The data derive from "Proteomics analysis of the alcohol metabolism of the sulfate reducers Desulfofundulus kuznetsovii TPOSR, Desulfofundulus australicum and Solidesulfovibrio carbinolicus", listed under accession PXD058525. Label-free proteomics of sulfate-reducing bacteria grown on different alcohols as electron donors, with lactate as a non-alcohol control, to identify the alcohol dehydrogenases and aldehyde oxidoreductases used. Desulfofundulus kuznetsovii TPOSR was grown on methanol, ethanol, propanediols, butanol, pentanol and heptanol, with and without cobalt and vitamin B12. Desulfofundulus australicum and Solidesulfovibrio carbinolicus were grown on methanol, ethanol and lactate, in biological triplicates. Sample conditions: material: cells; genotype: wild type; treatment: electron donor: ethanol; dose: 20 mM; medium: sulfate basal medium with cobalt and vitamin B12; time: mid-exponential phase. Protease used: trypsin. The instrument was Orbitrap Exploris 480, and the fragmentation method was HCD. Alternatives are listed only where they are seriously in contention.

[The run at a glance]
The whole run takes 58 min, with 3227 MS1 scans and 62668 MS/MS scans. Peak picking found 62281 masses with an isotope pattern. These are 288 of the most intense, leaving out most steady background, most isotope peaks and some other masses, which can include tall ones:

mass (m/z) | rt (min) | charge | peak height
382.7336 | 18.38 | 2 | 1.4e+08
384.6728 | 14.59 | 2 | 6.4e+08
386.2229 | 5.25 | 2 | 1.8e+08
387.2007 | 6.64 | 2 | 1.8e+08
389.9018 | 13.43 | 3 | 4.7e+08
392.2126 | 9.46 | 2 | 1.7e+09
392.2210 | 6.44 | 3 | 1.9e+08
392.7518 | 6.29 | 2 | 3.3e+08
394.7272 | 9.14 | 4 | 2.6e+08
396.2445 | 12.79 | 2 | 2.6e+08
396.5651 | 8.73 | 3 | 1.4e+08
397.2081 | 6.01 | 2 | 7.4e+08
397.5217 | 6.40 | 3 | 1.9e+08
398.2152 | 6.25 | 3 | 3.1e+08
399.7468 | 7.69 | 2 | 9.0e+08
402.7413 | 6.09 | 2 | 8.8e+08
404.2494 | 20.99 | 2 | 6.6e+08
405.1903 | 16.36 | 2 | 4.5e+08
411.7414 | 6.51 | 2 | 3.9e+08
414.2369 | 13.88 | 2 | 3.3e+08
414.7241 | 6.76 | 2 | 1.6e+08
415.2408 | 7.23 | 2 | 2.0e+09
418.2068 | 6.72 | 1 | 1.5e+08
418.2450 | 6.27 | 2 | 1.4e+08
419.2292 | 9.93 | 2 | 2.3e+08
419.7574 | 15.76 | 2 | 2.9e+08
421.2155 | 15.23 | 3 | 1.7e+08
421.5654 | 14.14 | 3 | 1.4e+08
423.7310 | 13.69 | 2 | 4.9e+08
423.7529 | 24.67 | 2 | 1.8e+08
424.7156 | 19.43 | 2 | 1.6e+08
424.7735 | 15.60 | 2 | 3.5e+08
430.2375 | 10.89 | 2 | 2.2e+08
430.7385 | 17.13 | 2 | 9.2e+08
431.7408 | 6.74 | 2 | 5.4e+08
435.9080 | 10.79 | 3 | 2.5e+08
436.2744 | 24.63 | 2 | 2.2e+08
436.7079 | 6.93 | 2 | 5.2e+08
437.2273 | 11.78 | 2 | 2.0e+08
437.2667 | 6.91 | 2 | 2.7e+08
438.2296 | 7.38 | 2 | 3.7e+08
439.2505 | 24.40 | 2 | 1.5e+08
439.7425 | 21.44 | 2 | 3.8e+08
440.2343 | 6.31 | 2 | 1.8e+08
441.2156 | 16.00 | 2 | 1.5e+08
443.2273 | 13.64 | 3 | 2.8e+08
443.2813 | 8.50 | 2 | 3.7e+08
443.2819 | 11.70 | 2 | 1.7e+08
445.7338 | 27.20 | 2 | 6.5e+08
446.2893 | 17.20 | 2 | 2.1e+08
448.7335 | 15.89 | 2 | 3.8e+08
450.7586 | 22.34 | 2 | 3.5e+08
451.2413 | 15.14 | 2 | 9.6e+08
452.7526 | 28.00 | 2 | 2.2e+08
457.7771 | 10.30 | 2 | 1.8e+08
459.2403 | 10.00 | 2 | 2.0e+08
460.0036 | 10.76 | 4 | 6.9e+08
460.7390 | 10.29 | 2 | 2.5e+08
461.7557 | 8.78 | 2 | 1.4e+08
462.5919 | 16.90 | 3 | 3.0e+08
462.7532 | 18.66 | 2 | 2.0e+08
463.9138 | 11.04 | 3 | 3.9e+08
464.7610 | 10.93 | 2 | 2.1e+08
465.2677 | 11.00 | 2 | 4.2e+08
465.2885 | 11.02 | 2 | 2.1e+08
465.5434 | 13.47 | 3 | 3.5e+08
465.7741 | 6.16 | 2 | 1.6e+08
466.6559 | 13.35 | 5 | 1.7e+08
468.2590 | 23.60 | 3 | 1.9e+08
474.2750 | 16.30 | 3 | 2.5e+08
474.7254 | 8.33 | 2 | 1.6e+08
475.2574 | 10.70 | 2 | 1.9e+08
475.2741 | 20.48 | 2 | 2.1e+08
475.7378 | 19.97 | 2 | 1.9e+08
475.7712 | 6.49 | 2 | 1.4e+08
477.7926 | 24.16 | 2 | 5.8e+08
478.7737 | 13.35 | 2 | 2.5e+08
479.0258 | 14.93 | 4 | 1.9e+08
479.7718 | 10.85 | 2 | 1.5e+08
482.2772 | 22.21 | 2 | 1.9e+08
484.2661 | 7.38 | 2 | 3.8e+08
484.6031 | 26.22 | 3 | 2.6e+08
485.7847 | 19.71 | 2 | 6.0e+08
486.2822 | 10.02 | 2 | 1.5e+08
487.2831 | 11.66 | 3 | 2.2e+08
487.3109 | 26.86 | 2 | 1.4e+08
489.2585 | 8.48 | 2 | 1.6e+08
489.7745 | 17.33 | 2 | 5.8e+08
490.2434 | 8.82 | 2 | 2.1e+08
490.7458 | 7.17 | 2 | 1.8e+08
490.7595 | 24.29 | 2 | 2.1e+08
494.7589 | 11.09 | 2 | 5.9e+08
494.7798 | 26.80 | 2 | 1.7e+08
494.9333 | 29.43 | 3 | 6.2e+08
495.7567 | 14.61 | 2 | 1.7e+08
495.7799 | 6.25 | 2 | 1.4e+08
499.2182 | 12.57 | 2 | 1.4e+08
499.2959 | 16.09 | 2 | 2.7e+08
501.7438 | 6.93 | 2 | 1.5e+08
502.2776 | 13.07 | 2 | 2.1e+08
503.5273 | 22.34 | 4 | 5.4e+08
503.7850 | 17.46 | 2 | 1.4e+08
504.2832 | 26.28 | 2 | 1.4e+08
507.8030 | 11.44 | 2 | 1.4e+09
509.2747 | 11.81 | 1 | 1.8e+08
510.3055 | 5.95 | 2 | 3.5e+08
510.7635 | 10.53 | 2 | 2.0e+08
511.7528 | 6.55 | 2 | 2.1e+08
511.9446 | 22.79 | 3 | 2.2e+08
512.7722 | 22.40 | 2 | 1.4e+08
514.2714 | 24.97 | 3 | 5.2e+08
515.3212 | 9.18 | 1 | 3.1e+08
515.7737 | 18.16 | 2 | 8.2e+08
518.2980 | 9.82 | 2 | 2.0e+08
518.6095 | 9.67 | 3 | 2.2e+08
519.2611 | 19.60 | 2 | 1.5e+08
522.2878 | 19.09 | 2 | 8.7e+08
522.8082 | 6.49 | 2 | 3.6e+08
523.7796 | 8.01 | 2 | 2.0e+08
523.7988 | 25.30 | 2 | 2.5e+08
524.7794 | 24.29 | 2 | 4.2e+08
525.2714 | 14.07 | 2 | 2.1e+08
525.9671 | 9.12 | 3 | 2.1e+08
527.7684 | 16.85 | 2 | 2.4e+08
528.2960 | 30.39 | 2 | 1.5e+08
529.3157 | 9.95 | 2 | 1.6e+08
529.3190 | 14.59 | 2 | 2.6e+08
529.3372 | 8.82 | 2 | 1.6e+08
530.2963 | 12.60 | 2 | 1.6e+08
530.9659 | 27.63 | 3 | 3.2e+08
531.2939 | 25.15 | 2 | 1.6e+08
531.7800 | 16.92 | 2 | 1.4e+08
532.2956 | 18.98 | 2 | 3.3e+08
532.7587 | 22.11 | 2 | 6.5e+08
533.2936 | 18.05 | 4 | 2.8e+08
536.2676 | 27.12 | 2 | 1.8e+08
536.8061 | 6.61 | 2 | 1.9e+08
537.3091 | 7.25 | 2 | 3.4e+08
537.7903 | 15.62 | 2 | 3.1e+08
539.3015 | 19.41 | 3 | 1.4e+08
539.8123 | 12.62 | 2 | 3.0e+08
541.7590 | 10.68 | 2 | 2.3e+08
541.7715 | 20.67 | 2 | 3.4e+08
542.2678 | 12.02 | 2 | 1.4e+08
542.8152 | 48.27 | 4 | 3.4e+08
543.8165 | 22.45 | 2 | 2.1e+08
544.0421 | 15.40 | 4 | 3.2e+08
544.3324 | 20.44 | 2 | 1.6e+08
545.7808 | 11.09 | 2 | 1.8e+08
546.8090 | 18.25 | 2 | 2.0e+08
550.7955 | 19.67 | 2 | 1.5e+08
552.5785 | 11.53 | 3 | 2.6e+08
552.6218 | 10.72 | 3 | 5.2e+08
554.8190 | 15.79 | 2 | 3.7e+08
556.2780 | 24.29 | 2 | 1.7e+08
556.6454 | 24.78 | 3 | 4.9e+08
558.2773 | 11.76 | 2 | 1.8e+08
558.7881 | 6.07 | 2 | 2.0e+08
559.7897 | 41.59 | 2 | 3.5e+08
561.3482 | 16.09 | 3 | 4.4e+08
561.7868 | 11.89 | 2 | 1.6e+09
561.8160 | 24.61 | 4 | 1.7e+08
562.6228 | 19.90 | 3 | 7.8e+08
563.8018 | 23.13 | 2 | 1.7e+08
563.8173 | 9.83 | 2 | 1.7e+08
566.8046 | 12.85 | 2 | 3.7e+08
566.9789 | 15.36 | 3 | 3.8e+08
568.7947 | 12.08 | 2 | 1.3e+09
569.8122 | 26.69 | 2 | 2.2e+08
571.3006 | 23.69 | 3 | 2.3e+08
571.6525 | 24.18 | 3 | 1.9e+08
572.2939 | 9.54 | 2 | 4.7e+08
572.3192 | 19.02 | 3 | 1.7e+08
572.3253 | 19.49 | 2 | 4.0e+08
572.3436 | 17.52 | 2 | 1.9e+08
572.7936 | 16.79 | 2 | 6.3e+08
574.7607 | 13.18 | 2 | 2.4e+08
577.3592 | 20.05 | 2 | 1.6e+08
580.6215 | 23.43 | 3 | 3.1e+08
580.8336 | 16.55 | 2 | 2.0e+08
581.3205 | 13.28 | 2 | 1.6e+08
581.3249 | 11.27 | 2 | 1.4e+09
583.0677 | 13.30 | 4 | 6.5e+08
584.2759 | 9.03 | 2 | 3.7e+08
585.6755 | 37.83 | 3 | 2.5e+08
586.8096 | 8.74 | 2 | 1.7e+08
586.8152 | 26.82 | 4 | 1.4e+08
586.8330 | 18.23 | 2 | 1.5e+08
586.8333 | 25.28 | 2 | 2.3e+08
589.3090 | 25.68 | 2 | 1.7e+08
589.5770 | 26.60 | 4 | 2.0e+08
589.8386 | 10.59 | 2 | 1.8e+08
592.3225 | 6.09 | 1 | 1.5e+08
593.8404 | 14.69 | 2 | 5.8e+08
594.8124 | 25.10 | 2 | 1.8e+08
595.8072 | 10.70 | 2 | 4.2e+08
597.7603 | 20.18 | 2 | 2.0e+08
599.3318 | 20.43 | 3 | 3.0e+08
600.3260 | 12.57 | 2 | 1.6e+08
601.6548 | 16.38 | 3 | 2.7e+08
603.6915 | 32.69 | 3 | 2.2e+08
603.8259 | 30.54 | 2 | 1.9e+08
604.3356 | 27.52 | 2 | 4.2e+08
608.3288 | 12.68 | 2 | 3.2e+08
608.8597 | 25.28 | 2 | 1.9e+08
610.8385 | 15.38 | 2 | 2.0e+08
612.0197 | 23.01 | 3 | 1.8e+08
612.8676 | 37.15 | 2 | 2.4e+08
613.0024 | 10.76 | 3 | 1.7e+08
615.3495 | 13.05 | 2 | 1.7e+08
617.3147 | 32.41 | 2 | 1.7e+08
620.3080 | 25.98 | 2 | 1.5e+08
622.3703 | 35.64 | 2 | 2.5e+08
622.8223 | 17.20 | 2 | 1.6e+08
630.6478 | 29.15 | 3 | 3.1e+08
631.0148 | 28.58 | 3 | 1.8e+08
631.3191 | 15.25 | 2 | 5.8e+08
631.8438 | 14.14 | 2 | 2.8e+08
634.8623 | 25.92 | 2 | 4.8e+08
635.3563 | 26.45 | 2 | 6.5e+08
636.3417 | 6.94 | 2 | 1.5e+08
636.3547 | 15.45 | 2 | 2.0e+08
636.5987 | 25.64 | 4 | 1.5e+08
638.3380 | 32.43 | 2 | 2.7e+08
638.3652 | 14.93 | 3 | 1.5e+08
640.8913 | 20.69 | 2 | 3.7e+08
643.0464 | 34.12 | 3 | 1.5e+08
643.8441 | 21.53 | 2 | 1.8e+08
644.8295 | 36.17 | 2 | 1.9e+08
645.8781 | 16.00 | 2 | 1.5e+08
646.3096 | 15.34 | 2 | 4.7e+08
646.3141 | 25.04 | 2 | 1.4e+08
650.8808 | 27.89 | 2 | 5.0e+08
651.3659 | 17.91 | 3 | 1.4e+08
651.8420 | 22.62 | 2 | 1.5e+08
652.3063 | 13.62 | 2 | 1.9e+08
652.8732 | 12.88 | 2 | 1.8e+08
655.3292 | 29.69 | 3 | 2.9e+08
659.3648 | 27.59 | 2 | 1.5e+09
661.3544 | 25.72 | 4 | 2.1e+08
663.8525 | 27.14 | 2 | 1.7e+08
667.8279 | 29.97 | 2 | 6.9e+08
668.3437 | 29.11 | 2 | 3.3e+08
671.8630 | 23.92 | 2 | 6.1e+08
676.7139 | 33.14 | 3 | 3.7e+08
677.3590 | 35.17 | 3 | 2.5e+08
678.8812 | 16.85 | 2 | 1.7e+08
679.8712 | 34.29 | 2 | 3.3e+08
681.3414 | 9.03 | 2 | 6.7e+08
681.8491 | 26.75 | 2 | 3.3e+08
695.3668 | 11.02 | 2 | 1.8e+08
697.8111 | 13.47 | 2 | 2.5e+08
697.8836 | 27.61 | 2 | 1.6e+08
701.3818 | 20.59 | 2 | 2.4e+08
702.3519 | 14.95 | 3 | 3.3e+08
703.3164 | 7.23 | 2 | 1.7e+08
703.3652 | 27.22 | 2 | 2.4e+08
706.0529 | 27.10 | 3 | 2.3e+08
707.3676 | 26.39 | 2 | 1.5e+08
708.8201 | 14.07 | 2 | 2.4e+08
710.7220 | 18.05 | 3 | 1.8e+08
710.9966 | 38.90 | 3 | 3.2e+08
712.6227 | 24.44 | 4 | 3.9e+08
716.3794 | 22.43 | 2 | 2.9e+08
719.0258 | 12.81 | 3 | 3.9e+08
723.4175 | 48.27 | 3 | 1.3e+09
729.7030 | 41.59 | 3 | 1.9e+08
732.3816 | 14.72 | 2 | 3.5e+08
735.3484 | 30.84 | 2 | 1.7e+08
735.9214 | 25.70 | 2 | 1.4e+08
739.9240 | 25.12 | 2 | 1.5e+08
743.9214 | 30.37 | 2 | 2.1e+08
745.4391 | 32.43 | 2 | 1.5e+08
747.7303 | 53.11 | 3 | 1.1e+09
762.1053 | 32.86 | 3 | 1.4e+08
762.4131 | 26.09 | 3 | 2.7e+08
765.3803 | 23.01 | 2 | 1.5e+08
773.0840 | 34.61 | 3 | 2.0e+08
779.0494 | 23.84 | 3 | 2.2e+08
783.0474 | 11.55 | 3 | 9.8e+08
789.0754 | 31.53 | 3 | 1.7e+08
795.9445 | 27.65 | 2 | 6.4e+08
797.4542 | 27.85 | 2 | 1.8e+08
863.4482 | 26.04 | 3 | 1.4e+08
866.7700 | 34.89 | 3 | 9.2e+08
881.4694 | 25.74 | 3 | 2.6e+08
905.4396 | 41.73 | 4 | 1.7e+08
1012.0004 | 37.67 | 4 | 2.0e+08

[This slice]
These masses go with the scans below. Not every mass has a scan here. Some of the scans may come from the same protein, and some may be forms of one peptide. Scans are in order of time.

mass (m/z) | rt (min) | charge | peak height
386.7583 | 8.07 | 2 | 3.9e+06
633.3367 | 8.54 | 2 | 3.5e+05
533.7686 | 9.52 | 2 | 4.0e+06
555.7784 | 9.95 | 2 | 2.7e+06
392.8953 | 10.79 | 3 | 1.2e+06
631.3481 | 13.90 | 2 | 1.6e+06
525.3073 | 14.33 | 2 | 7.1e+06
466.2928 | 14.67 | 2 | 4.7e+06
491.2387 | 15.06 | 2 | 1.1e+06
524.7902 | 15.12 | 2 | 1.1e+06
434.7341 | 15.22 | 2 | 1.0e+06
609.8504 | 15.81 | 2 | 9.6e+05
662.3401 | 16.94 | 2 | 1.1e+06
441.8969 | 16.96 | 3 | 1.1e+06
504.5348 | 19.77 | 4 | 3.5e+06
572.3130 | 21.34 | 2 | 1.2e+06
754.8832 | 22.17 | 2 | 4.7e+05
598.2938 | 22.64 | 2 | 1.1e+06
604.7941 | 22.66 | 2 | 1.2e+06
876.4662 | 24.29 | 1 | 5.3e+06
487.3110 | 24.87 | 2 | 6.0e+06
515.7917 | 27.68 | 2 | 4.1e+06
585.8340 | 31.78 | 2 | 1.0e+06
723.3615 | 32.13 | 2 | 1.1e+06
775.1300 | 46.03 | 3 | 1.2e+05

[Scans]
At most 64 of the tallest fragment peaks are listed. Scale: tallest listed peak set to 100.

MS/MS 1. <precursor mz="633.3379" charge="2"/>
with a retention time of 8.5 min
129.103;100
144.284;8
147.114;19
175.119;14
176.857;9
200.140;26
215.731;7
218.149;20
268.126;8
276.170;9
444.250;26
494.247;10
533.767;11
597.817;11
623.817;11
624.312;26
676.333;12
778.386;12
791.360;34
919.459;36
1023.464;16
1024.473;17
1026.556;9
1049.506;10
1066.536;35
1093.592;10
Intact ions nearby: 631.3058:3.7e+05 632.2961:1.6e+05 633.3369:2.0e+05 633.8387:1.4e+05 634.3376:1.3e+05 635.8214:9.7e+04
Shortlist:
1. AKFKDMTPEAK (very strong)
Protein: Flagellar motor switch protein FliN (fliN, A0A4P6HRB1, Solidesulfovibrio carbinolicus)
Identified fragments: y1-H2O (129.103), b8 (919.459), y9 (1066.536), y7 (791.360), b2 (200.140), y4 (444.250), y2 (218.149), y1 (147.114), y6 (676.333), y9^2 (533.767), y10^2 (597.817), y9-NH3 (1049.506), internal KF (276.170)

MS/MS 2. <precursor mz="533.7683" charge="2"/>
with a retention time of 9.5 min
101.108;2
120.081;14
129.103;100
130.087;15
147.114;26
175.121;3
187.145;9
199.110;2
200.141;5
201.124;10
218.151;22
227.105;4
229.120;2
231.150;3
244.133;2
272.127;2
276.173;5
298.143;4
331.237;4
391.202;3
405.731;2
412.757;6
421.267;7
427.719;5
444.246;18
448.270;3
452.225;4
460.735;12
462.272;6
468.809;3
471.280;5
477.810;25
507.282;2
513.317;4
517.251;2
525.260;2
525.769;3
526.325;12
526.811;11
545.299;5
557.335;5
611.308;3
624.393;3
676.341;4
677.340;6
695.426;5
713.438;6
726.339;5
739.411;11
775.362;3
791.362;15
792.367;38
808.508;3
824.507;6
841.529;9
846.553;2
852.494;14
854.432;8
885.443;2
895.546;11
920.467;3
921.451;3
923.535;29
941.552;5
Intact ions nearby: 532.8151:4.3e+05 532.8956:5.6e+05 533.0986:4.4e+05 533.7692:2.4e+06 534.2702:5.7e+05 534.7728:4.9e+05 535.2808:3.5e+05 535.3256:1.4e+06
Compared with scan 1, the neutral mass is about 199.14 Da lighter. The peaks in common include that scan's y1, y2, y4, y6 and y7.
Shortlist:
1. FKDMTPEAK (very strong)
Protein: Flagellar motor switch protein FliN (fliN, A0A4P6HRB1, Solidesulfovibrio carbinolicus)
Identified fragments: y1-H2O (129.103), y1 (147.114), y2 (218.151), y4 (444.246), y7 (791.362), y1-NH3 (130.087), F immonium (120.081), y2-NH3 (201.124), b2 (276.173), y5 (545.299), y2-H2O (200.141), y6 (676.341), internal PEA (298.143), b3 (391.202), precursor-NH3^2 (525.260), K immonium (101.108)

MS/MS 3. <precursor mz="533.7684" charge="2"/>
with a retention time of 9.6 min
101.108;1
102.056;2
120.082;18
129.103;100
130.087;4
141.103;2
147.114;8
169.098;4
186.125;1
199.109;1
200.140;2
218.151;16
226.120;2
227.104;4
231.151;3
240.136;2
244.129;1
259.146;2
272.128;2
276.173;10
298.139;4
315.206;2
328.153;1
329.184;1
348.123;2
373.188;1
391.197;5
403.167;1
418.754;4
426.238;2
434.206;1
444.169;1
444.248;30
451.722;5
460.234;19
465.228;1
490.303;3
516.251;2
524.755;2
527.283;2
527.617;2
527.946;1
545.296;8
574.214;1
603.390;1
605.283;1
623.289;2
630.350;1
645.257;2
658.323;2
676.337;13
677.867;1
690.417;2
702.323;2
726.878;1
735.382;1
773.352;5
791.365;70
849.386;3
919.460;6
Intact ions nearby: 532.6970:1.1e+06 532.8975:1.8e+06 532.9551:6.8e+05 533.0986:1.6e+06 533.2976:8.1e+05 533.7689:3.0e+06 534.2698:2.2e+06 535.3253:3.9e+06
Same precursor as scan 2 and at about the same time. The peaks in common include that scan's b2, b3, y1, y2, y4, y5, y6 and y7.
Shortlist:
1. FKDMTPEAK (very strong)
Protein: Flagellar motor switch protein FliN (fliN, A0A4P6HRB1, Solidesulfovibrio carbinolicus)
Identified fragments: y1-H2O (129.103), y7 (791.365), y4 (444.248), y8^2 (460.234), F immonium (120.082), y2 (218.151), y6 (676.337), b2 (276.173), y5 (545.296), y1 (147.114), y8 (919.460), b3 (391.197), y8-NH3^2 (451.722), y7-H2O (773.352), y1-NH3 (130.087), internal PEA (298.139), internal PE (227.104), b7 (849.386), b2-NH3 (259.146), b5 (623.289), internal DMT (348.123), y2-H2O (200.140), y4-H2O (426.238), y6-H2O (658.323), E immonium (102.056), y5-H2O (527.283), internal KD (244.129), internal TP (199.109), b3-H2O (373.188), internal TPE (328.153), b5-H2O (605.283), K immonium (101.108), y3-H2O (329.184)

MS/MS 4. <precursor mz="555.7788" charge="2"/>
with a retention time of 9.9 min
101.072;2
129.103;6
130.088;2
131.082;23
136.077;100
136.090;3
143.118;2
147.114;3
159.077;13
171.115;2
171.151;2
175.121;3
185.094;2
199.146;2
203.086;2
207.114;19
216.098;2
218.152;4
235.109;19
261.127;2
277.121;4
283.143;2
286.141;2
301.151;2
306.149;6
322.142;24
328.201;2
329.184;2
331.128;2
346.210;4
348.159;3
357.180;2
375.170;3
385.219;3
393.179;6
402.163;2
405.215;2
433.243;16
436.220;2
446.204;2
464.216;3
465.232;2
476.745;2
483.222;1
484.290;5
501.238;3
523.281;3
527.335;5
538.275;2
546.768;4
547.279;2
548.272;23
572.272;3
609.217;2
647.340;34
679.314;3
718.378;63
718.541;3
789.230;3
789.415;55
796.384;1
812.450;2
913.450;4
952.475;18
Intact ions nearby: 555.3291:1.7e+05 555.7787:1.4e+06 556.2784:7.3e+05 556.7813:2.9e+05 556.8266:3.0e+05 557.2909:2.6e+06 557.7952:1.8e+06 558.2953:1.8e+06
Shortlist:
1. SAYAAVDSQAK (very strong)
Protein: Chitin deacetylase (C3Y92_16250, A0A4P6HTD0, Solidesulfovibrio carbinolicus)
Identified fragments: Y immonium (136.077), y7 (718.378), y8 (789.415), y6 (647.340), b3 (322.142), y5 (548.272), a2 (131.082), internal AY-CO (207.114), internal AY (235.109), y9 (952.475), y4 (433.243), b2 (159.077), internal AYA (306.149), y1-H2O (129.103), b4 (393.179), y2 (218.152), y3 (346.210), precursor-H2O^2 (546.768), b5 (464.216), y1 (147.114), b4-H2O (375.170), internal AV-CO (143.118), b5-H2O (446.204), internal AV (171.115), internal DSQ (331.128), internal DSQA (402.163), a5 (436.220), internal AAVD (357.180), y3-H2O (328.201), internal YAAV (405.215), y1-NH3 (130.088), internal AVD (286.141), y3-NH3 (329.184), internal SQ (216.098), Q immonium (101.072), y9^2 (476.745)

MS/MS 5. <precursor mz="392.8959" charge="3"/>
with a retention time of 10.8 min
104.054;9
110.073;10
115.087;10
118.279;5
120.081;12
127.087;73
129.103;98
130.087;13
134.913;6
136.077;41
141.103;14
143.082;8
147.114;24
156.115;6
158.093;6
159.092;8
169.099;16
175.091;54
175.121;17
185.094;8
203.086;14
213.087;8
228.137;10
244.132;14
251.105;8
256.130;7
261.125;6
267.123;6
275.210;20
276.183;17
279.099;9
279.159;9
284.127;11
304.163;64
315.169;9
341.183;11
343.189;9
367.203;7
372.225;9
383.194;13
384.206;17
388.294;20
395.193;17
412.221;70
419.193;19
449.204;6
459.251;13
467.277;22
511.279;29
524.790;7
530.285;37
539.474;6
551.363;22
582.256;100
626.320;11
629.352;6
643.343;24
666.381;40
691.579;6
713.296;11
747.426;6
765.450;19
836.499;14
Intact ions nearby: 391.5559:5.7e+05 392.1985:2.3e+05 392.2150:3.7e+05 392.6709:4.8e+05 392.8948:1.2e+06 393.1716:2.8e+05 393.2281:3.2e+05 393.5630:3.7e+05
Shortlist:
1. KDPAVDYLKK (very strong)
Protein: Response regulatory domain-containing protein (C3Y92_11770, A0A4P6HL47, Solidesulfovibrio carbinolicus)
Identified fragments: y1-H2O (129.103), b4 (412.221), Y immonium (136.077), y5 (666.381), y1 (147.114), y8^2 (467.277), y4 (551.363), y3 (388.294), y2 (275.210), y6 (765.450), y4^2 (276.183), b7^2 (395.193), y7 (836.499), b2 (244.132), y1-NH3 (130.087), internal DPAV (383.194), internal DPA (284.127), b3 (341.183), b6 (626.320), y9^2 (524.790), internal AVDY (449.204)

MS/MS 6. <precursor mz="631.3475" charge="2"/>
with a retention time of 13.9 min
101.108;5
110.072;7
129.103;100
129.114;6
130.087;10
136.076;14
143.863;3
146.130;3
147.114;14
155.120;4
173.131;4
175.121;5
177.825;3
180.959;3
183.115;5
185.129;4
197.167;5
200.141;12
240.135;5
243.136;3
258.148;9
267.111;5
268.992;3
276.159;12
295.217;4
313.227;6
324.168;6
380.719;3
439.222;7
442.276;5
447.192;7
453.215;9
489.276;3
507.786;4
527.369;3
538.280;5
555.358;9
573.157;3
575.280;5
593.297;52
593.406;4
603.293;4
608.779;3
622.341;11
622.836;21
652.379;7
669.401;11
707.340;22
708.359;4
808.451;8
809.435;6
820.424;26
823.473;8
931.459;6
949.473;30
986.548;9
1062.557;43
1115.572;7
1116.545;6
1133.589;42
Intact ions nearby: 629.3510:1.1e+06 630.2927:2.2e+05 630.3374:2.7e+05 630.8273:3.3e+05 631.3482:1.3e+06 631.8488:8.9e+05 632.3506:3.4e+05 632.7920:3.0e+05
Shortlist:
1. KALEINPGYEK (very strong)
Protein: Response regulatory domain-containing protein (C3Y92_11770, A0A4P6HL47, Solidesulfovibrio carbinolicus)
Identified fragments: y1-H2O (129.103), y5 (593.297), y9 (1062.557), y10 (1133.589), y8 (949.473), y7 (820.424), y6 (707.340), precursor-NH3^2 (622.836), y1 (147.114), Y immonium (136.076), b2 (200.141), y2 (276.159), precursor-H2O^2 (622.341), b6 (669.401), y1-NH3 (130.087), y2-H2O (258.148), b5 (555.358), b9 (986.548), b8 (823.473), internal PGYE (447.192), y3 (439.222), b10 (1115.572), b6-NH3 (652.379), b3 (313.227), y8-H2O (931.459), y5-H2O (575.280), b2-NH3 (183.115), b4 (442.276), a1 (101.108), b3-H2O (295.217), internal AL (185.129), internal LE (243.136)

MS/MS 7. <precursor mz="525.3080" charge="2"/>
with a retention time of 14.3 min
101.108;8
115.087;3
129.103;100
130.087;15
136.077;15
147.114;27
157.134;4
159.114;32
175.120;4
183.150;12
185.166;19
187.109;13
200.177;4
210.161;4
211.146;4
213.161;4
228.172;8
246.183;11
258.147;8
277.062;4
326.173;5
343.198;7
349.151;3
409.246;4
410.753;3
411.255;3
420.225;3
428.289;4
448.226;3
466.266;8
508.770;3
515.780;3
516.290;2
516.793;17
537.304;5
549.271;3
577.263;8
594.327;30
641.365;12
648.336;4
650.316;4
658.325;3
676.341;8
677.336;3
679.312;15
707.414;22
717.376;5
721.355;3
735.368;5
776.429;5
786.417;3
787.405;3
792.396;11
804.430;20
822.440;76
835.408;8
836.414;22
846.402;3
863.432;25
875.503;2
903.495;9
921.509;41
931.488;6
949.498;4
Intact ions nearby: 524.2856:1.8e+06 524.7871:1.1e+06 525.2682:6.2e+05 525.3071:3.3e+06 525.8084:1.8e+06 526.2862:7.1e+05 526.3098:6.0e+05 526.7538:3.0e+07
Shortlist:
1. KVDIGAGYVK (very strong)
Protein: Response regulatory domain-containing protein (C3Y92_11770, A0A4P6HL47, Solidesulfovibrio carbinolicus)
Identified fragments: y1-H2O (129.103), y8 (822.440), y9 (921.509), y6 (594.327), y1 (147.114), y7 (707.414), b8 (804.430), precursor-NH3^2 (516.793), y1-NH3 (130.087), Y immonium (136.077), b7 (641.365), y2 (246.183), b9 (903.495), y4 (466.266), b2 (228.172), a1 (101.108), b3 (343.198), a8 (776.429), b3-NH3 (326.173), y5 (537.304), b2-NH3 (211.146), y3 (409.246), a2 (200.177), b2-H2O (210.161), internal GAGY (349.151), b8-H2O (786.417), b8-NH3 (787.405), a9 (875.503)
Another precursor seems to contribute: SVALSQDAMK (2+, m/z 525.27): b2 (187.109), b3 (258.147), y6 (679.312), y7 (792.396), y8 (863.432)

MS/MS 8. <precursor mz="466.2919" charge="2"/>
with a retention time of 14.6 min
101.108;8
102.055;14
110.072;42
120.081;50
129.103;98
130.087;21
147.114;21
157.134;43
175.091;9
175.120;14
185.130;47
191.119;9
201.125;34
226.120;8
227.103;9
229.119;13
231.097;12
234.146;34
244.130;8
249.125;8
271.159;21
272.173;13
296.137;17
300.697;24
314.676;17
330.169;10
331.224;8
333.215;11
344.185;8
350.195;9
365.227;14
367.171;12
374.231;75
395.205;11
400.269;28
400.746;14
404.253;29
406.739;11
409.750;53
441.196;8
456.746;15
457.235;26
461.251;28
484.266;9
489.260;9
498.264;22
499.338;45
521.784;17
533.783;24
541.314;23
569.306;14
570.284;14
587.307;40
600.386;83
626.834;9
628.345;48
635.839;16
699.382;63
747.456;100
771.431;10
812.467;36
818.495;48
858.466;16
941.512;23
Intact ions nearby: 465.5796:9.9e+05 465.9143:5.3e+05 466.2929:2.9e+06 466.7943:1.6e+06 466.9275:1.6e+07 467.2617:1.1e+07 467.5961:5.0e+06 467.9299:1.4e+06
Shortlist:
1. IAFTVKPR (very strong)
Protein: Response regulatory domain-containing protein (C3Y92_11770, A0A4P6HL47, Solidesulfovibrio carbinolicus)
Identified fragments: y6 (747.456), y5 (600.386), y6^2 (374.231), y7^2 (409.750), F immonium (120.081), y7 (818.495), b2 (185.130), y4 (499.338), a2 (157.134), y3 (400.269), y5^2 (300.697), y6-H2O^2 (365.227), y1 (175.120), y7-H2O^2 (400.746), y2 (272.173), K immonium (101.108)
Another precursor seems to contribute: KDLTELASHAVSK (3+, m/z 466.93): y1 (147.114), y2 (234.146), b2 (244.130), y3 (333.215), y4 (404.253), y5 (541.314), b5 (587.307), y6 (628.345), y7 (699.382), b7 (771.431), y8 (812.467), b8 (858.466), y9 (941.512)

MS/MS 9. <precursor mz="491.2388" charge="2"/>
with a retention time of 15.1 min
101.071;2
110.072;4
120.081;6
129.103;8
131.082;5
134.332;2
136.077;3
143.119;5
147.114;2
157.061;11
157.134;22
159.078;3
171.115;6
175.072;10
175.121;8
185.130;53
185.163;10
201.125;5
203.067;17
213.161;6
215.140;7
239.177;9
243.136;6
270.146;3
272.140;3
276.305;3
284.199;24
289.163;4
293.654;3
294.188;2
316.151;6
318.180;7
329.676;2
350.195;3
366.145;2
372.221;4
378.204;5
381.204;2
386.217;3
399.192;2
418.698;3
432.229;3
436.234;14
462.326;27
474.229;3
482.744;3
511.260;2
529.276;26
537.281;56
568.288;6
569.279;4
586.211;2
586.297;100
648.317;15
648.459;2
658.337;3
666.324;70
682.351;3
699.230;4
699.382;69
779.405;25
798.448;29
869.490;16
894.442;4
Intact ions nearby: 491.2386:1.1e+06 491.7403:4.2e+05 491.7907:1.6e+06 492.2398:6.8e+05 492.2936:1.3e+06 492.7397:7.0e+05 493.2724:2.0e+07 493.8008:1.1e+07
Shortlist:
1. SDIETFNR (very strong)
Protein: Response regulatory domain-containing protein (C3Y92_11770, A0A4P6HL47, Solidesulfovibrio carbinolicus)
Identified fragments: y5 (666.324), y4 (537.281), y6 (779.405), b2 (203.067), y5-H2O (648.317), y3 (436.234), a2 (175.072), y1 (175.121), F immonium (120.081), b3 (316.151), y7 (894.442), y2 (289.163), y2-NH3 (272.140), y6-H2O^2 (381.204)
Another precursor seems to contribute: LAVLGPNGGGK (2+, m/z 491.79): y1 (147.114), b2 (185.130), b3 (284.199), y4 (318.180), y6 (529.276), y7 (586.297), y8 (699.382), y9 (798.448), y10 (869.490)

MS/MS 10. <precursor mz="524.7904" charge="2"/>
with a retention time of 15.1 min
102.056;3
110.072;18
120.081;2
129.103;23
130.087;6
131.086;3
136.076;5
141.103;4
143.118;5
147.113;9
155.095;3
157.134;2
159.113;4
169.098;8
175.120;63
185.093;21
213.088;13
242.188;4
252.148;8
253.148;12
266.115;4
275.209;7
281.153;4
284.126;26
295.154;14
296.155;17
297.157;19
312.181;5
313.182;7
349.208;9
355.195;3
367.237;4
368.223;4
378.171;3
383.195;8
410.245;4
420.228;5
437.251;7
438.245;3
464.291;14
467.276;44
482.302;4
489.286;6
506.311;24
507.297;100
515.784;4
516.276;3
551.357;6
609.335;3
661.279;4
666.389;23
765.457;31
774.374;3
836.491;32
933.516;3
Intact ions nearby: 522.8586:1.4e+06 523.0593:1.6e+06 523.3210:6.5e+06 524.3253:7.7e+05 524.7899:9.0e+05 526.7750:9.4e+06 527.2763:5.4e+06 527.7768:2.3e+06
Compared with scan 5, this peptide measures about 128.10 Da lighter. Shared peaks include that scan's y1, y2, y4, y5, y6, y7 and y8^2. Moved by the same mass: scan 5's b3 to 213.088 (b2 here), b4 to 284.126 (b3 here).
Shortlist:
1. DPAVDYLKK (very strong)
Protein: Response regulatory domain-containing protein (C3Y92_11770, A0A4P6HL47, Solidesulfovibrio carbinolicus)
Identified fragments: y8^2 (467.276), y7 (836.491), y6 (765.457), b3 (284.126), y1-H2O (129.103), y5 (666.389), a2 (185.093), b2 (213.088), y1 (147.113), b4 (383.195), y2 (275.209), y4 (551.357), y1-NH3 (130.087), Y immonium (136.076), precursor-H2O^2 (515.784), b3-H2O (266.115), b6 (661.279), internal VDY (378.171), precursor-NH3^2 (516.276), b7 (774.374)

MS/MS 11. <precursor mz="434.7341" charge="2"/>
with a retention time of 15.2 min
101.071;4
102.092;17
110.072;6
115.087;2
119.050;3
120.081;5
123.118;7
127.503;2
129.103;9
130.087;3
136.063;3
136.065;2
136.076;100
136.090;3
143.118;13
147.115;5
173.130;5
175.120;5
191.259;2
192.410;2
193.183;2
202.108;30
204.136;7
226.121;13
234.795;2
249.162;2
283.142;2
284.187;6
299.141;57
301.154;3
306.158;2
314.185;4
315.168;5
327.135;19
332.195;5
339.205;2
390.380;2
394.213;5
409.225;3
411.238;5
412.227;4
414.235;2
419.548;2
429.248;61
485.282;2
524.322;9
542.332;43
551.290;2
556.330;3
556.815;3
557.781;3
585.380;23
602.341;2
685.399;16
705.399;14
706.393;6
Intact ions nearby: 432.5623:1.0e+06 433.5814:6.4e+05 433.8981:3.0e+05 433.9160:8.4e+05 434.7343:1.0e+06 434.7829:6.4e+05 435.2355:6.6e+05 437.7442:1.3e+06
Shortlist:
1. YYLPQGK (very strong)
Protein: Chitin deacetylase (C3Y92_16250, A0A4P6HTD0, Solidesulfovibrio carbinolicus)
Identified fragments: Y immonium (136.076), y4 (429.248), a2 (299.141), y5 (542.332), b2 (327.135), y6 (705.399), internal PQ (226.121), y1-H2O (129.103), y2 (204.136), y4-H2O (411.238), y3 (332.195), y3-NH3 (315.168), y1 (147.115), y3-H2O (314.185), a3 (412.227), Q immonium (101.071), y1-NH3 (130.087), internal LPQ (339.205), internal PQG (283.142)

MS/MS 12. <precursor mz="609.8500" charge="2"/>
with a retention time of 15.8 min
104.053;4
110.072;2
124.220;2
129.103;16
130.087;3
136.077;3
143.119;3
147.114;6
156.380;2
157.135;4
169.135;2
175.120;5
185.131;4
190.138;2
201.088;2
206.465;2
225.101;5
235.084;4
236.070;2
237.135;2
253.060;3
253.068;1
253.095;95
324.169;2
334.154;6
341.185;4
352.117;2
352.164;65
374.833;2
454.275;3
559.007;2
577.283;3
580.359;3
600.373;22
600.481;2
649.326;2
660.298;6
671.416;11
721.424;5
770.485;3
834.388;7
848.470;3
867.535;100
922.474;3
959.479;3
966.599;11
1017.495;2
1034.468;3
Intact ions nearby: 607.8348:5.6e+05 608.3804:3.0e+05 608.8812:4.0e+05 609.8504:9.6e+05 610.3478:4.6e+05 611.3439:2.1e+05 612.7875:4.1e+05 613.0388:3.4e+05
Shortlist:
1. DHVPVAPSGVIK (very strong)
Protein: Chitin deacetylase (C3Y92_16250, A0A4P6HTD0, Solidesulfovibrio carbinolicus)
Identified fragments: y9 (867.535), b2 (253.095), b3 (352.164), y6 (600.373), y1-H2O (129.103), y10 (966.599), y7 (671.416), b3-H2O (334.154), y1 (147.114), a2 (225.101), internal PSGV (341.185), b2-H2O (235.084), y1-NH3 (130.087), y8 (770.485), H immonium (110.072), a3 (324.169), internal HV (237.135)

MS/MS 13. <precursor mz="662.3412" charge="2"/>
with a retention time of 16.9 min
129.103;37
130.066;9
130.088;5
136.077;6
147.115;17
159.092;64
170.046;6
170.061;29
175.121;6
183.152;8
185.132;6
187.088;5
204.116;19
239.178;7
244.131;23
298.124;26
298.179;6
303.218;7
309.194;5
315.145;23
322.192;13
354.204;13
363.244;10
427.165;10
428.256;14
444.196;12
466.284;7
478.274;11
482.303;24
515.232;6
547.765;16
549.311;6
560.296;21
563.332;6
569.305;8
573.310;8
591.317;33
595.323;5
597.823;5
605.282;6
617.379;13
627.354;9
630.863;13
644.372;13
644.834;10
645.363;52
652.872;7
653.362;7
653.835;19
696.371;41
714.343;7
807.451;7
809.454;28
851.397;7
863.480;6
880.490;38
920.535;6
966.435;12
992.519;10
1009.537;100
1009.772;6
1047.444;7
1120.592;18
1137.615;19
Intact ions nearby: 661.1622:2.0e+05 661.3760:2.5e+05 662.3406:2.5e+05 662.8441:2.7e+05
Shortlist:
1. WQEAITEYRK (very strong)
Protein: Response regulatory domain-containing protein (C3Y92_11770, A0A4P6HL47, Solidesulfovibrio carbinolicus)
Identified fragments: y8 (1009.537), W immonium (159.092), y5 (696.371), y7 (880.490), y1-H2O (129.103), y6 (809.454), b2-NH3 (298.124), b2 (315.145), y9-H2O^2 (560.296), y9 (1137.615), precursor-NH3^2 (653.835), y9-NH3 (1120.592), y1 (147.115), b3 (444.196), y8-NH3 (992.519), b3-NH3 (427.165), y9^2 (569.305), y2 (303.218), y3 (466.284), internal AI (185.132), y7-NH3 (863.480), b4 (515.232), Y immonium (136.077), y1-NH3 (130.088), y4 (595.323)

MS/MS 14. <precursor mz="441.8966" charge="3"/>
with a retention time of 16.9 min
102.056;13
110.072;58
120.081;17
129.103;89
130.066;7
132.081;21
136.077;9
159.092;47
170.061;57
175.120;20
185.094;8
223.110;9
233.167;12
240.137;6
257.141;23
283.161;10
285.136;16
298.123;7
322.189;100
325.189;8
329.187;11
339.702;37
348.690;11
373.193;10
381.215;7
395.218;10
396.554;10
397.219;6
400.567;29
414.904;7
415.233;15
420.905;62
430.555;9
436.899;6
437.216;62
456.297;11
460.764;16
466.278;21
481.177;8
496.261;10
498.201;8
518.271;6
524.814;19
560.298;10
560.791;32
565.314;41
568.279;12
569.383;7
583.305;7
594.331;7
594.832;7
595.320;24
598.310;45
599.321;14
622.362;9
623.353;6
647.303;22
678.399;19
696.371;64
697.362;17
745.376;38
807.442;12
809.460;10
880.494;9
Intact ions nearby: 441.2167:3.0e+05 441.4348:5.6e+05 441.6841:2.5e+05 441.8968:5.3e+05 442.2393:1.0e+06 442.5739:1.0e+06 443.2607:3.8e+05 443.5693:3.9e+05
Same neutral mass as scan 13, at another charge and at about the same time. Shared peaks include that scan's y3, y4, y5, y6 and y7.
Shortlist:
1. WQEAITEYRK (very strong)
Protein: Response regulatory domain-containing protein (C3Y92_11770, A0A4P6HL47, Solidesulfovibrio carbinolicus)
Identified fragments: y1-H2O (129.103), y5 (696.371), W immonium (159.092), y9-NH3^2 (560.791), y4 (595.320), y3 (466.278), E immonium (102.056), y5^2 (348.690), y6 (809.460), y8-H2O^2 (496.261), y9-H2O^2 (560.298), y7 (880.494), Y immonium (136.077), b4-NH3 (498.201), b2-NH3 (298.123)
Another precursor seems to contribute: M[+15.9949]EKIELKDFR (3+, m/z 442.24): y1 (175.120), y2 (322.189), y3 (437.216), b4 (518.271), y4 (565.314), y5 (678.399), y6 (807.442)

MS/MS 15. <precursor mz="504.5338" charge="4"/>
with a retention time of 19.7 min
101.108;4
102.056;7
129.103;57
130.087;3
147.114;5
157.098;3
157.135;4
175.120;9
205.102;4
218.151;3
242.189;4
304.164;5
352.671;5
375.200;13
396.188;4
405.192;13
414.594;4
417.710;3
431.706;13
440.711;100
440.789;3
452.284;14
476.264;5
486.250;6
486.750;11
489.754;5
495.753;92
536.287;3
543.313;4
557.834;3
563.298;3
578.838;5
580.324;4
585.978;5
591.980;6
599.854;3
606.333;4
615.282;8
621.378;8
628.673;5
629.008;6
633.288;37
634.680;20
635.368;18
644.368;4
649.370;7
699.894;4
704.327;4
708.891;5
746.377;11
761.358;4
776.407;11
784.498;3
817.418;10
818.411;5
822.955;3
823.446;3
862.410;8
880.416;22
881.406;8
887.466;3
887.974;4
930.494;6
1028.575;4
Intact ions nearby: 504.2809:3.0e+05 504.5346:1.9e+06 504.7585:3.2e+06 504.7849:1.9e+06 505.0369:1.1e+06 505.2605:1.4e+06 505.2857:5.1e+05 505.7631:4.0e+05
Shortlist: none found

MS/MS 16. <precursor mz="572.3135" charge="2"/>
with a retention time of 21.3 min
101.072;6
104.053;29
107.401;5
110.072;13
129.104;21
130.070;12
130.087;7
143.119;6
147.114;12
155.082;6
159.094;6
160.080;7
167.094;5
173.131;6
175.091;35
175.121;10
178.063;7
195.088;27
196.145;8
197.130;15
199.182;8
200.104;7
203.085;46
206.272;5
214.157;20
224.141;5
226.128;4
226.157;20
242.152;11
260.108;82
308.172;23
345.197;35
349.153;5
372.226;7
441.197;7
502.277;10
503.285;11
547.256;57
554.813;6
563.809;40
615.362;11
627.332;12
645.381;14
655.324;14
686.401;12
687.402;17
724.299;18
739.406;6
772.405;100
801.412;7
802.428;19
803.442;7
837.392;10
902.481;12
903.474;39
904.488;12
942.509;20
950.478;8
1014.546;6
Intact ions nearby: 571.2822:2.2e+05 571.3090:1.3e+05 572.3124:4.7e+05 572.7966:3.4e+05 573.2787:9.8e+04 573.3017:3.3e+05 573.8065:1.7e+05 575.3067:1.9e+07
Shortlist:
1. QLTDALNNVR (strong)
Protein: Chitin deacetylase (C3Y92_16250, A0A4P6HTD0, Solidesulfovibrio carbinolicus)
Identified fragments: a2 (214.157), y6 (686.401), y8 (902.481), y5 (615.362), b2 (242.152), y4 (502.277), y1 (175.121), b4-NH3 (441.197), a1 (101.072), b2-H2O (224.141)

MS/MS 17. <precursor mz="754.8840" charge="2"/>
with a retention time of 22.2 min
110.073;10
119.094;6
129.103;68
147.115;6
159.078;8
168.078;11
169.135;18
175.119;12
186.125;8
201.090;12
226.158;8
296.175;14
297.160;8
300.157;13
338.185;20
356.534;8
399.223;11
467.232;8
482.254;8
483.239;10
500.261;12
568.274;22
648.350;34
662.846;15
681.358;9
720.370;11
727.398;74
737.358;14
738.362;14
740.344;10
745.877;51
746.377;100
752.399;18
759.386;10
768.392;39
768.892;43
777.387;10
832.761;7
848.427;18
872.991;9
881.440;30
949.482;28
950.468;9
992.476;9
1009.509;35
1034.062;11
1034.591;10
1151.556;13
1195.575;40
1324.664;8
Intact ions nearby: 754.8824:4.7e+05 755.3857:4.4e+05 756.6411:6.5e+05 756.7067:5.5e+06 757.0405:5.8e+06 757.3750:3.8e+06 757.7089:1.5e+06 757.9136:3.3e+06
Shortlist:
1. QGKWQEAITEYR (very strong)
Protein: Response regulatory domain-containing protein (C3Y92_11770, A0A4P6HL47, Solidesulfovibrio carbinolicus)
Identified fragments: precursor-NH3^2 (746.377), precursor-H2O^2 (745.877), y9 (1195.575), y8 (1009.509), y7 (881.440), y4 (568.274), y2 (338.185), y6 (752.399), b3-H2O (296.175), internal EA (201.090), y1 (175.119), b4 (500.261), b2-H2O (168.078), b6-NH3 (740.344), b4-NH3 (483.239), y8-NH3 (992.476), y5 (681.358), y3 (467.232), b4-H2O (482.254), internal GK (186.125), b3-NH3 (297.160)

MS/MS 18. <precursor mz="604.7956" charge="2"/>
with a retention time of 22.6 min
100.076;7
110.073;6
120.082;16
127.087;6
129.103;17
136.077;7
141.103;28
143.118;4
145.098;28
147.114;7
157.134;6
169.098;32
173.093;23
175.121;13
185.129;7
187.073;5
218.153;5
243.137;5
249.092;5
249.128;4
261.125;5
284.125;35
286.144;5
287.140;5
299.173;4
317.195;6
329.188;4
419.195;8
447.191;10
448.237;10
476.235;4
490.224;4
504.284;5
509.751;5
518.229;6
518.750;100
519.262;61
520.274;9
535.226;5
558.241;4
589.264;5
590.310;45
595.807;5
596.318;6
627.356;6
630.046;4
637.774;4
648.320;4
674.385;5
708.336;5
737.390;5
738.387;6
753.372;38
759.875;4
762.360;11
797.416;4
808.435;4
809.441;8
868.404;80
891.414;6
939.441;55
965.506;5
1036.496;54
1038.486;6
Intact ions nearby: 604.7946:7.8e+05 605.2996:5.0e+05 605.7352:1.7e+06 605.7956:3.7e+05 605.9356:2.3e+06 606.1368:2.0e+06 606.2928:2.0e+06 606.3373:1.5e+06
Shortlist:
1. ATPADYAAMAAR (very strong)
Protein: Chitin deacetylase (C3Y92_16250, A0A4P6HTD0, Solidesulfovibrio carbinolicus)
Identified fragments: y10^2 (518.750), y8 (868.404), y9 (939.441), y10 (1036.496), y6 (590.310), y7 (753.372), internal PAD (284.125), internal PA (169.098), a2 (145.098), internal PA-CO (141.103), b2 (173.093), y1 (175.121), y4 (448.237), internal PADY (447.191), Y immonium (136.077), y3 (317.195), internal PADYA (518.229), internal AD (187.073), y10-H2O^2 (509.751), internal PADYAA (589.264)

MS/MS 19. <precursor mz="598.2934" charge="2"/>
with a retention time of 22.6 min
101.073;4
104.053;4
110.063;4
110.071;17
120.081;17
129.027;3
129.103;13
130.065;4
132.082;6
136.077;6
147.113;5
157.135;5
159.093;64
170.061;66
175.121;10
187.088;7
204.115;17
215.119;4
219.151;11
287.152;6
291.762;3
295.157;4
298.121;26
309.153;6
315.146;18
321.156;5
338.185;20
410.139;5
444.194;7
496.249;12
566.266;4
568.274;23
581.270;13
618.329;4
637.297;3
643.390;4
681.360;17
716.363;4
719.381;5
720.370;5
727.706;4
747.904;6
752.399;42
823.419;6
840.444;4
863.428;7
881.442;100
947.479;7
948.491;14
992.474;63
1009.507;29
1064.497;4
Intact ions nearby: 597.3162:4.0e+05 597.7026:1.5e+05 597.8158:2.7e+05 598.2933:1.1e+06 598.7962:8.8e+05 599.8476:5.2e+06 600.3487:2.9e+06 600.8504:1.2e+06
Against scan 13, the neutral mass is about 128.10 Da lighter. Recurring here: scan 13's b2 and b3. Moved by the same mass: that scan's y2 to 175.121 (y1 here), y3 to 338.185 (y2 here), y5 to 568.274 (y4 here), y6 to 681.360 (y5 here), y7 to 752.399 (y6 here).
Shortlist:
1. WQEAITEYR (very strong)
Protein: Response regulatory domain-containing protein (C3Y92_11770, A0A4P6HL47, Solidesulfovibrio carbinolicus)
Identified fragments: y7 (881.442), W immonium (159.093), y8-NH3 (992.474), y6 (752.399), y8 (1009.507), b2-NH3 (298.121), y4 (568.274), y2 (338.185), b2 (315.146), y5 (681.360), y8-H2O^2 (496.249), y1 (175.121), b3 (444.194), y7-H2O (863.428), a2 (287.152), Y immonium (136.077), y2-NH3 (321.156), Q immonium (101.073)

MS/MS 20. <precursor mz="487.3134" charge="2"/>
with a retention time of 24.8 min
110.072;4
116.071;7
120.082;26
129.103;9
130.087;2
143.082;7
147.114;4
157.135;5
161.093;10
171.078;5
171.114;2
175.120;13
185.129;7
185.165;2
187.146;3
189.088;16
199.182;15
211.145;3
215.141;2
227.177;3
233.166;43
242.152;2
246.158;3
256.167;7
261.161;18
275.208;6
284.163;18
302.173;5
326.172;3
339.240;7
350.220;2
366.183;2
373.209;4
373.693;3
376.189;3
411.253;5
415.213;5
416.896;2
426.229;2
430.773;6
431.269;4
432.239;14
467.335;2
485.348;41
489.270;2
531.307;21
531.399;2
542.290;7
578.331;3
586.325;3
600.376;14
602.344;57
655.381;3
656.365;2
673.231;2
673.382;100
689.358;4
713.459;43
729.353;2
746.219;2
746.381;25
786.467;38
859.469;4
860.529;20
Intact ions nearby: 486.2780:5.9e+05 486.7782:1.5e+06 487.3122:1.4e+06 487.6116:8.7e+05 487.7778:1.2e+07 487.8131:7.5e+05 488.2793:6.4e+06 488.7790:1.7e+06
Shortlist:
1. LFLDPLKK (very strong)
Protein: Response regulatory domain-containing protein (C3Y92_11770, A0A4P6HL47, Solidesulfovibrio carbinolicus)
Identified fragments: a2 (233.166), y6 (713.459), y4 (485.348), F immonium (120.082), y7 (860.529), b2 (261.161), y5 (600.376), y1-H2O (129.103), internal PLK (339.240), y2 (275.208), y1 (147.114), internal LDP (326.172), b5 (586.325), internal FLD (376.189), b4 (489.270), y1-NH3 (130.087), y4-H2O (467.335)
Another precursor seems to contribute: STIAAVWAR (2+, m/z 487.78): y1 (175.120), b2 (189.088), y2 (246.158), b3 (302.173), b4 (373.209), y3 (432.239), y4 (531.307), y5 (602.344), y6 (673.382), y7 (786.467)

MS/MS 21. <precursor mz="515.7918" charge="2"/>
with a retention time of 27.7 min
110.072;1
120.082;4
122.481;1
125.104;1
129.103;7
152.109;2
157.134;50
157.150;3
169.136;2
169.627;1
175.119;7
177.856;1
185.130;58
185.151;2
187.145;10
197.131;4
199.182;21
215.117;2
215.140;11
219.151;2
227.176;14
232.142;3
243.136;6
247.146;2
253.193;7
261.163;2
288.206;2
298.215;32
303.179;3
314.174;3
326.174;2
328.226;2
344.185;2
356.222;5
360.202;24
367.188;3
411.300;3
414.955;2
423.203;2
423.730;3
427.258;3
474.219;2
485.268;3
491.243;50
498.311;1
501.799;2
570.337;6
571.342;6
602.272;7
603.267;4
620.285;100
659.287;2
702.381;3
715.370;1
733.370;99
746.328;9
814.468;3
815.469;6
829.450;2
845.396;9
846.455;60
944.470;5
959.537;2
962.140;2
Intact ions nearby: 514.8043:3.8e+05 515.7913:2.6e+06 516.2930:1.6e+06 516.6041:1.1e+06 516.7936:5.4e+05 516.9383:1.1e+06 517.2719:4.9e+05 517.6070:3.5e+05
Shortlist:
1. ALLLEMGAGR (very strong)
Protein: Response regulatory domain-containing protein (C3Y92_11770, A0A4P6HL47, Solidesulfovibrio carbinolicus)
Identified fragments: y6 (620.285), y7 (733.370), y8 (846.455), b2 (185.130), y5 (491.243), a2 (157.134), b3 (298.215), y4 (360.202), internal LL-CO (199.182), internal LL (227.176), y1 (175.119), y6-H2O (602.272), internal LE (243.136), internal LLE (356.222), y3 (303.179), y8^2 (423.730), b4 (411.300), y2 (232.142), y7^2 (367.188), y9 (959.537), y2-NH3 (215.117), y5-NH3 (474.219)
Another precursor seems to contribute: LTELFVVSSMHER (3+, m/z 516.60): b2 (215.140), b3 (344.185), y6 (746.328), y7 (845.396), y8 (944.470)

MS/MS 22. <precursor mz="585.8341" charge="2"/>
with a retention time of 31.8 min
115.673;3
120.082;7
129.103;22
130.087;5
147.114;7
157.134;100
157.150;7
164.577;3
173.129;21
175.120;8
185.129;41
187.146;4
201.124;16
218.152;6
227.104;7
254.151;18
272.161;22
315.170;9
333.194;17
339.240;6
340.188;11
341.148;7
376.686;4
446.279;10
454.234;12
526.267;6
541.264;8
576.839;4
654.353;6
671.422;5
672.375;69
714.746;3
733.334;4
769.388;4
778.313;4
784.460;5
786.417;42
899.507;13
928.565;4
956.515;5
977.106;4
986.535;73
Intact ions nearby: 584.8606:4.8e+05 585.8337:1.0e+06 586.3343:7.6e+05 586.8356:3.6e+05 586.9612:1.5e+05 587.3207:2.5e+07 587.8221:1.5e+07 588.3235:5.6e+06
Shortlist:
1. ALSLNPEIWK (very strong)
Protein: Response regulatory domain-containing protein (C3Y92_11770, A0A4P6HL47, Solidesulfovibrio carbinolicus)
Identified fragments: a2 (157.134), y8 (986.535), y5 (672.375), y6 (786.417), b2 (185.129), y1-H2O (129.103), b3 (272.161), internal LS-CO (173.129), b3-H2O (254.151), y2 (333.194), internal LS (201.124), y7 (899.507), internal LNPE (454.234), internal PEI (340.188), y3 (446.279), internal SLN (315.170), y1 (147.114), internal PE (227.104), internal NPE (341.148), internal PEIW (526.267), y1-NH3 (130.087), y6-NH3 (769.388)

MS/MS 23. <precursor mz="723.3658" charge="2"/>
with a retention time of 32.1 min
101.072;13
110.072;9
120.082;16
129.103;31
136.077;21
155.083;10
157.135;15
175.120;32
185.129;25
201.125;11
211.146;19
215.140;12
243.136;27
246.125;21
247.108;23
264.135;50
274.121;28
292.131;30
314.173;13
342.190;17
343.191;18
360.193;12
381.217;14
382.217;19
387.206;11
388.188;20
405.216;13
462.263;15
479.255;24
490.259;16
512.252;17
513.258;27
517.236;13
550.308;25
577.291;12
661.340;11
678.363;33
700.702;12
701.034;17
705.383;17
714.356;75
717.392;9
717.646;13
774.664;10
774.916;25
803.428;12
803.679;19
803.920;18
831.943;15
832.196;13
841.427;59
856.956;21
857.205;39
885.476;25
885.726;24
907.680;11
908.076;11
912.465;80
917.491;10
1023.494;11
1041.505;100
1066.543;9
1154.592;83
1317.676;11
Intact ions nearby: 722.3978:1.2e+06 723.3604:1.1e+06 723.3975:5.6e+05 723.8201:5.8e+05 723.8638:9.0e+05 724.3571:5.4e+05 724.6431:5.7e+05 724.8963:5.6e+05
Shortlist:
1. QYIEAYQFLDR (strong)
Protein: Response regulatory domain-containing protein (C3Y92_11770, A0A4P6HL47, Solidesulfovibrio carbinolicus)
Identified fragments: y8 (1041.505), y9 (1154.592), y7 (912.465), precursor-H2O^2 (714.356), y6 (841.427), a2 (264.135), y5 (678.363), y1 (175.120), b2 (292.131), b2-H2O (274.121), internal IE (243.136), y4 (550.308), Y immonium (136.077), b3-NH3 (388.188), y8-H2O^2 (512.252), F immonium (120.082), b3 (405.216), b4-NH3 (517.236), internal IEA (314.173), a1 (101.072), internal IE-CO (215.140), b3-H2O (387.206), y5-NH3 (661.340), y8-H2O (1023.494)

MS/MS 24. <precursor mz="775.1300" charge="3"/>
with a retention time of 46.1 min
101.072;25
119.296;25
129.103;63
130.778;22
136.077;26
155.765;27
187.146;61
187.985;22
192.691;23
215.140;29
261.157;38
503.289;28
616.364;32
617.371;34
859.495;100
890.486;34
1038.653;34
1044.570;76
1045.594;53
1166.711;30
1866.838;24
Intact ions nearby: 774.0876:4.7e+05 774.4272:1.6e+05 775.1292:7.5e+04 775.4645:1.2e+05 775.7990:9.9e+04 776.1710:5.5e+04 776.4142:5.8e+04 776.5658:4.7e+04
Shortlist:
1. TKLLINELLQLGQGSVIELNK (strong)
Protein: Flagellar motor switch protein FliN (fliN, A0A4P6HRB1, Solidesulfovibrio carbinolicus)
Identified fragments: y8 (859.495), y10 (1044.570), y1-H2O (129.103), y2 (261.157), b9 (1038.653), y5 (616.364), b10 (1166.711), y4 (503.289), Q immonium (101.072)

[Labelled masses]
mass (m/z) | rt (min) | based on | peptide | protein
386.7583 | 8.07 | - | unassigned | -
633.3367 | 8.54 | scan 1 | AKFKDMTPEAK | fliN
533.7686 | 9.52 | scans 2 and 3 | FKDMTPEAK | fliN
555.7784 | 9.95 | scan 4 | SAYAAVDSQAK | Chitin deacetylase (A0A4P6HTD0)
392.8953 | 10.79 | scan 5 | KDPAVDYLKK | Response regulatory domain-containing protein (A0A4P6HL47)
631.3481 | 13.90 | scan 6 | KALEINPGYEK | Response regulatory domain-containing protein (A0A4P6HL47)
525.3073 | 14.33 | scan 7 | KVDIGAGYVK | Response regulatory domain-containing protein (A0A4P6HL47)
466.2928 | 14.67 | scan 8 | IAFTVKPR | Response regulatory domain-containing protein (A0A4P6HL47)
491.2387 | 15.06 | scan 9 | SDIETFNR | Response regulatory domain-containing protein (A0A4P6HL47)
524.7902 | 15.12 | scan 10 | DPAVDYLKK | Response regulatory domain-containing protein (A0A4P6HL47)
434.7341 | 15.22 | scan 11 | YYLPQGK | Chitin deacetylase (A0A4P6HTD0)
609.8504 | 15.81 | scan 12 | DHVPVAPSGVIK | Chitin deacetylase (A0A4P6HTD0)
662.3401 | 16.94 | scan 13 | WQEAITEYRK | Response regulatory domain-containing protein (A0A4P6HL47)
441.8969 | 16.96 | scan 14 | WQEAITEYRK | Response regulatory domain-containing protein (A0A4P6HL47)
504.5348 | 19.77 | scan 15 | unassigned | -
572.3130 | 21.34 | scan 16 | QLTDALNNVR | Chitin deacetylase (A0A4P6HTD0)
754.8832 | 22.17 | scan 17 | QGKWQEAITEYR | Response regulatory domain-containing protein (A0A4P6HL47)
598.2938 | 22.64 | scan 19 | WQEAITEYR | Response regulatory domain-containing protein (A0A4P6HL47)
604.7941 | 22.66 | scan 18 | ATPADYAAMAAR | Chitin deacetylase (A0A4P6HTD0)
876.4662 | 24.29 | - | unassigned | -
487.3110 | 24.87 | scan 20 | LFLDPLKK | Response regulatory domain-containing protein (A0A4P6HL47)
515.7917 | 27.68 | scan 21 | ALLLEMGAGR | Response regulatory domain-containing protein (A0A4P6HL47)
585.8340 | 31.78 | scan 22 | ALSLNPEIWK | Response regulatory domain-containing protein (A0A4P6HL47)
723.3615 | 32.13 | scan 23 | QYIEAYQFLDR | Response regulatory domain-containing protein (A0A4P6HL47)
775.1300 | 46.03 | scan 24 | TKLLINELLQLGQGSVIELNK | fliN

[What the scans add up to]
- Scans 1, 2, 3 and 24: 3 peptides of Flagellar motor switch protein FliN (fliN, A0A4P6HRB1, Solidesulfovibrio carbinolicus). These scans cover residues 83-93 and 121-141 of its 186 residues.
- Scans 4, 11, 12, 16 and 18: 5 peptides of Chitin deacetylase (C3Y92_16250, A0A4P6HTD0, Solidesulfovibrio carbinolicus). These scans cover residues 84-95, 108-119, 129-139, 168-177 and 375-381 of its 381 residues.
- Scans 5, 6, 7, 8, 9, 10, 13, 14, 17, 19, 20, 21, 22 and 23: 13 peptides of Response regulatory domain-containing protein (C3Y92_11770, A0A4P6HL47, Solidesulfovibrio carbinolicus). These scans cover residues 139-146, 215-222, 254-263, 326-333, 341-353, 377-397, 416-435 and 438-447 of its 447 residues.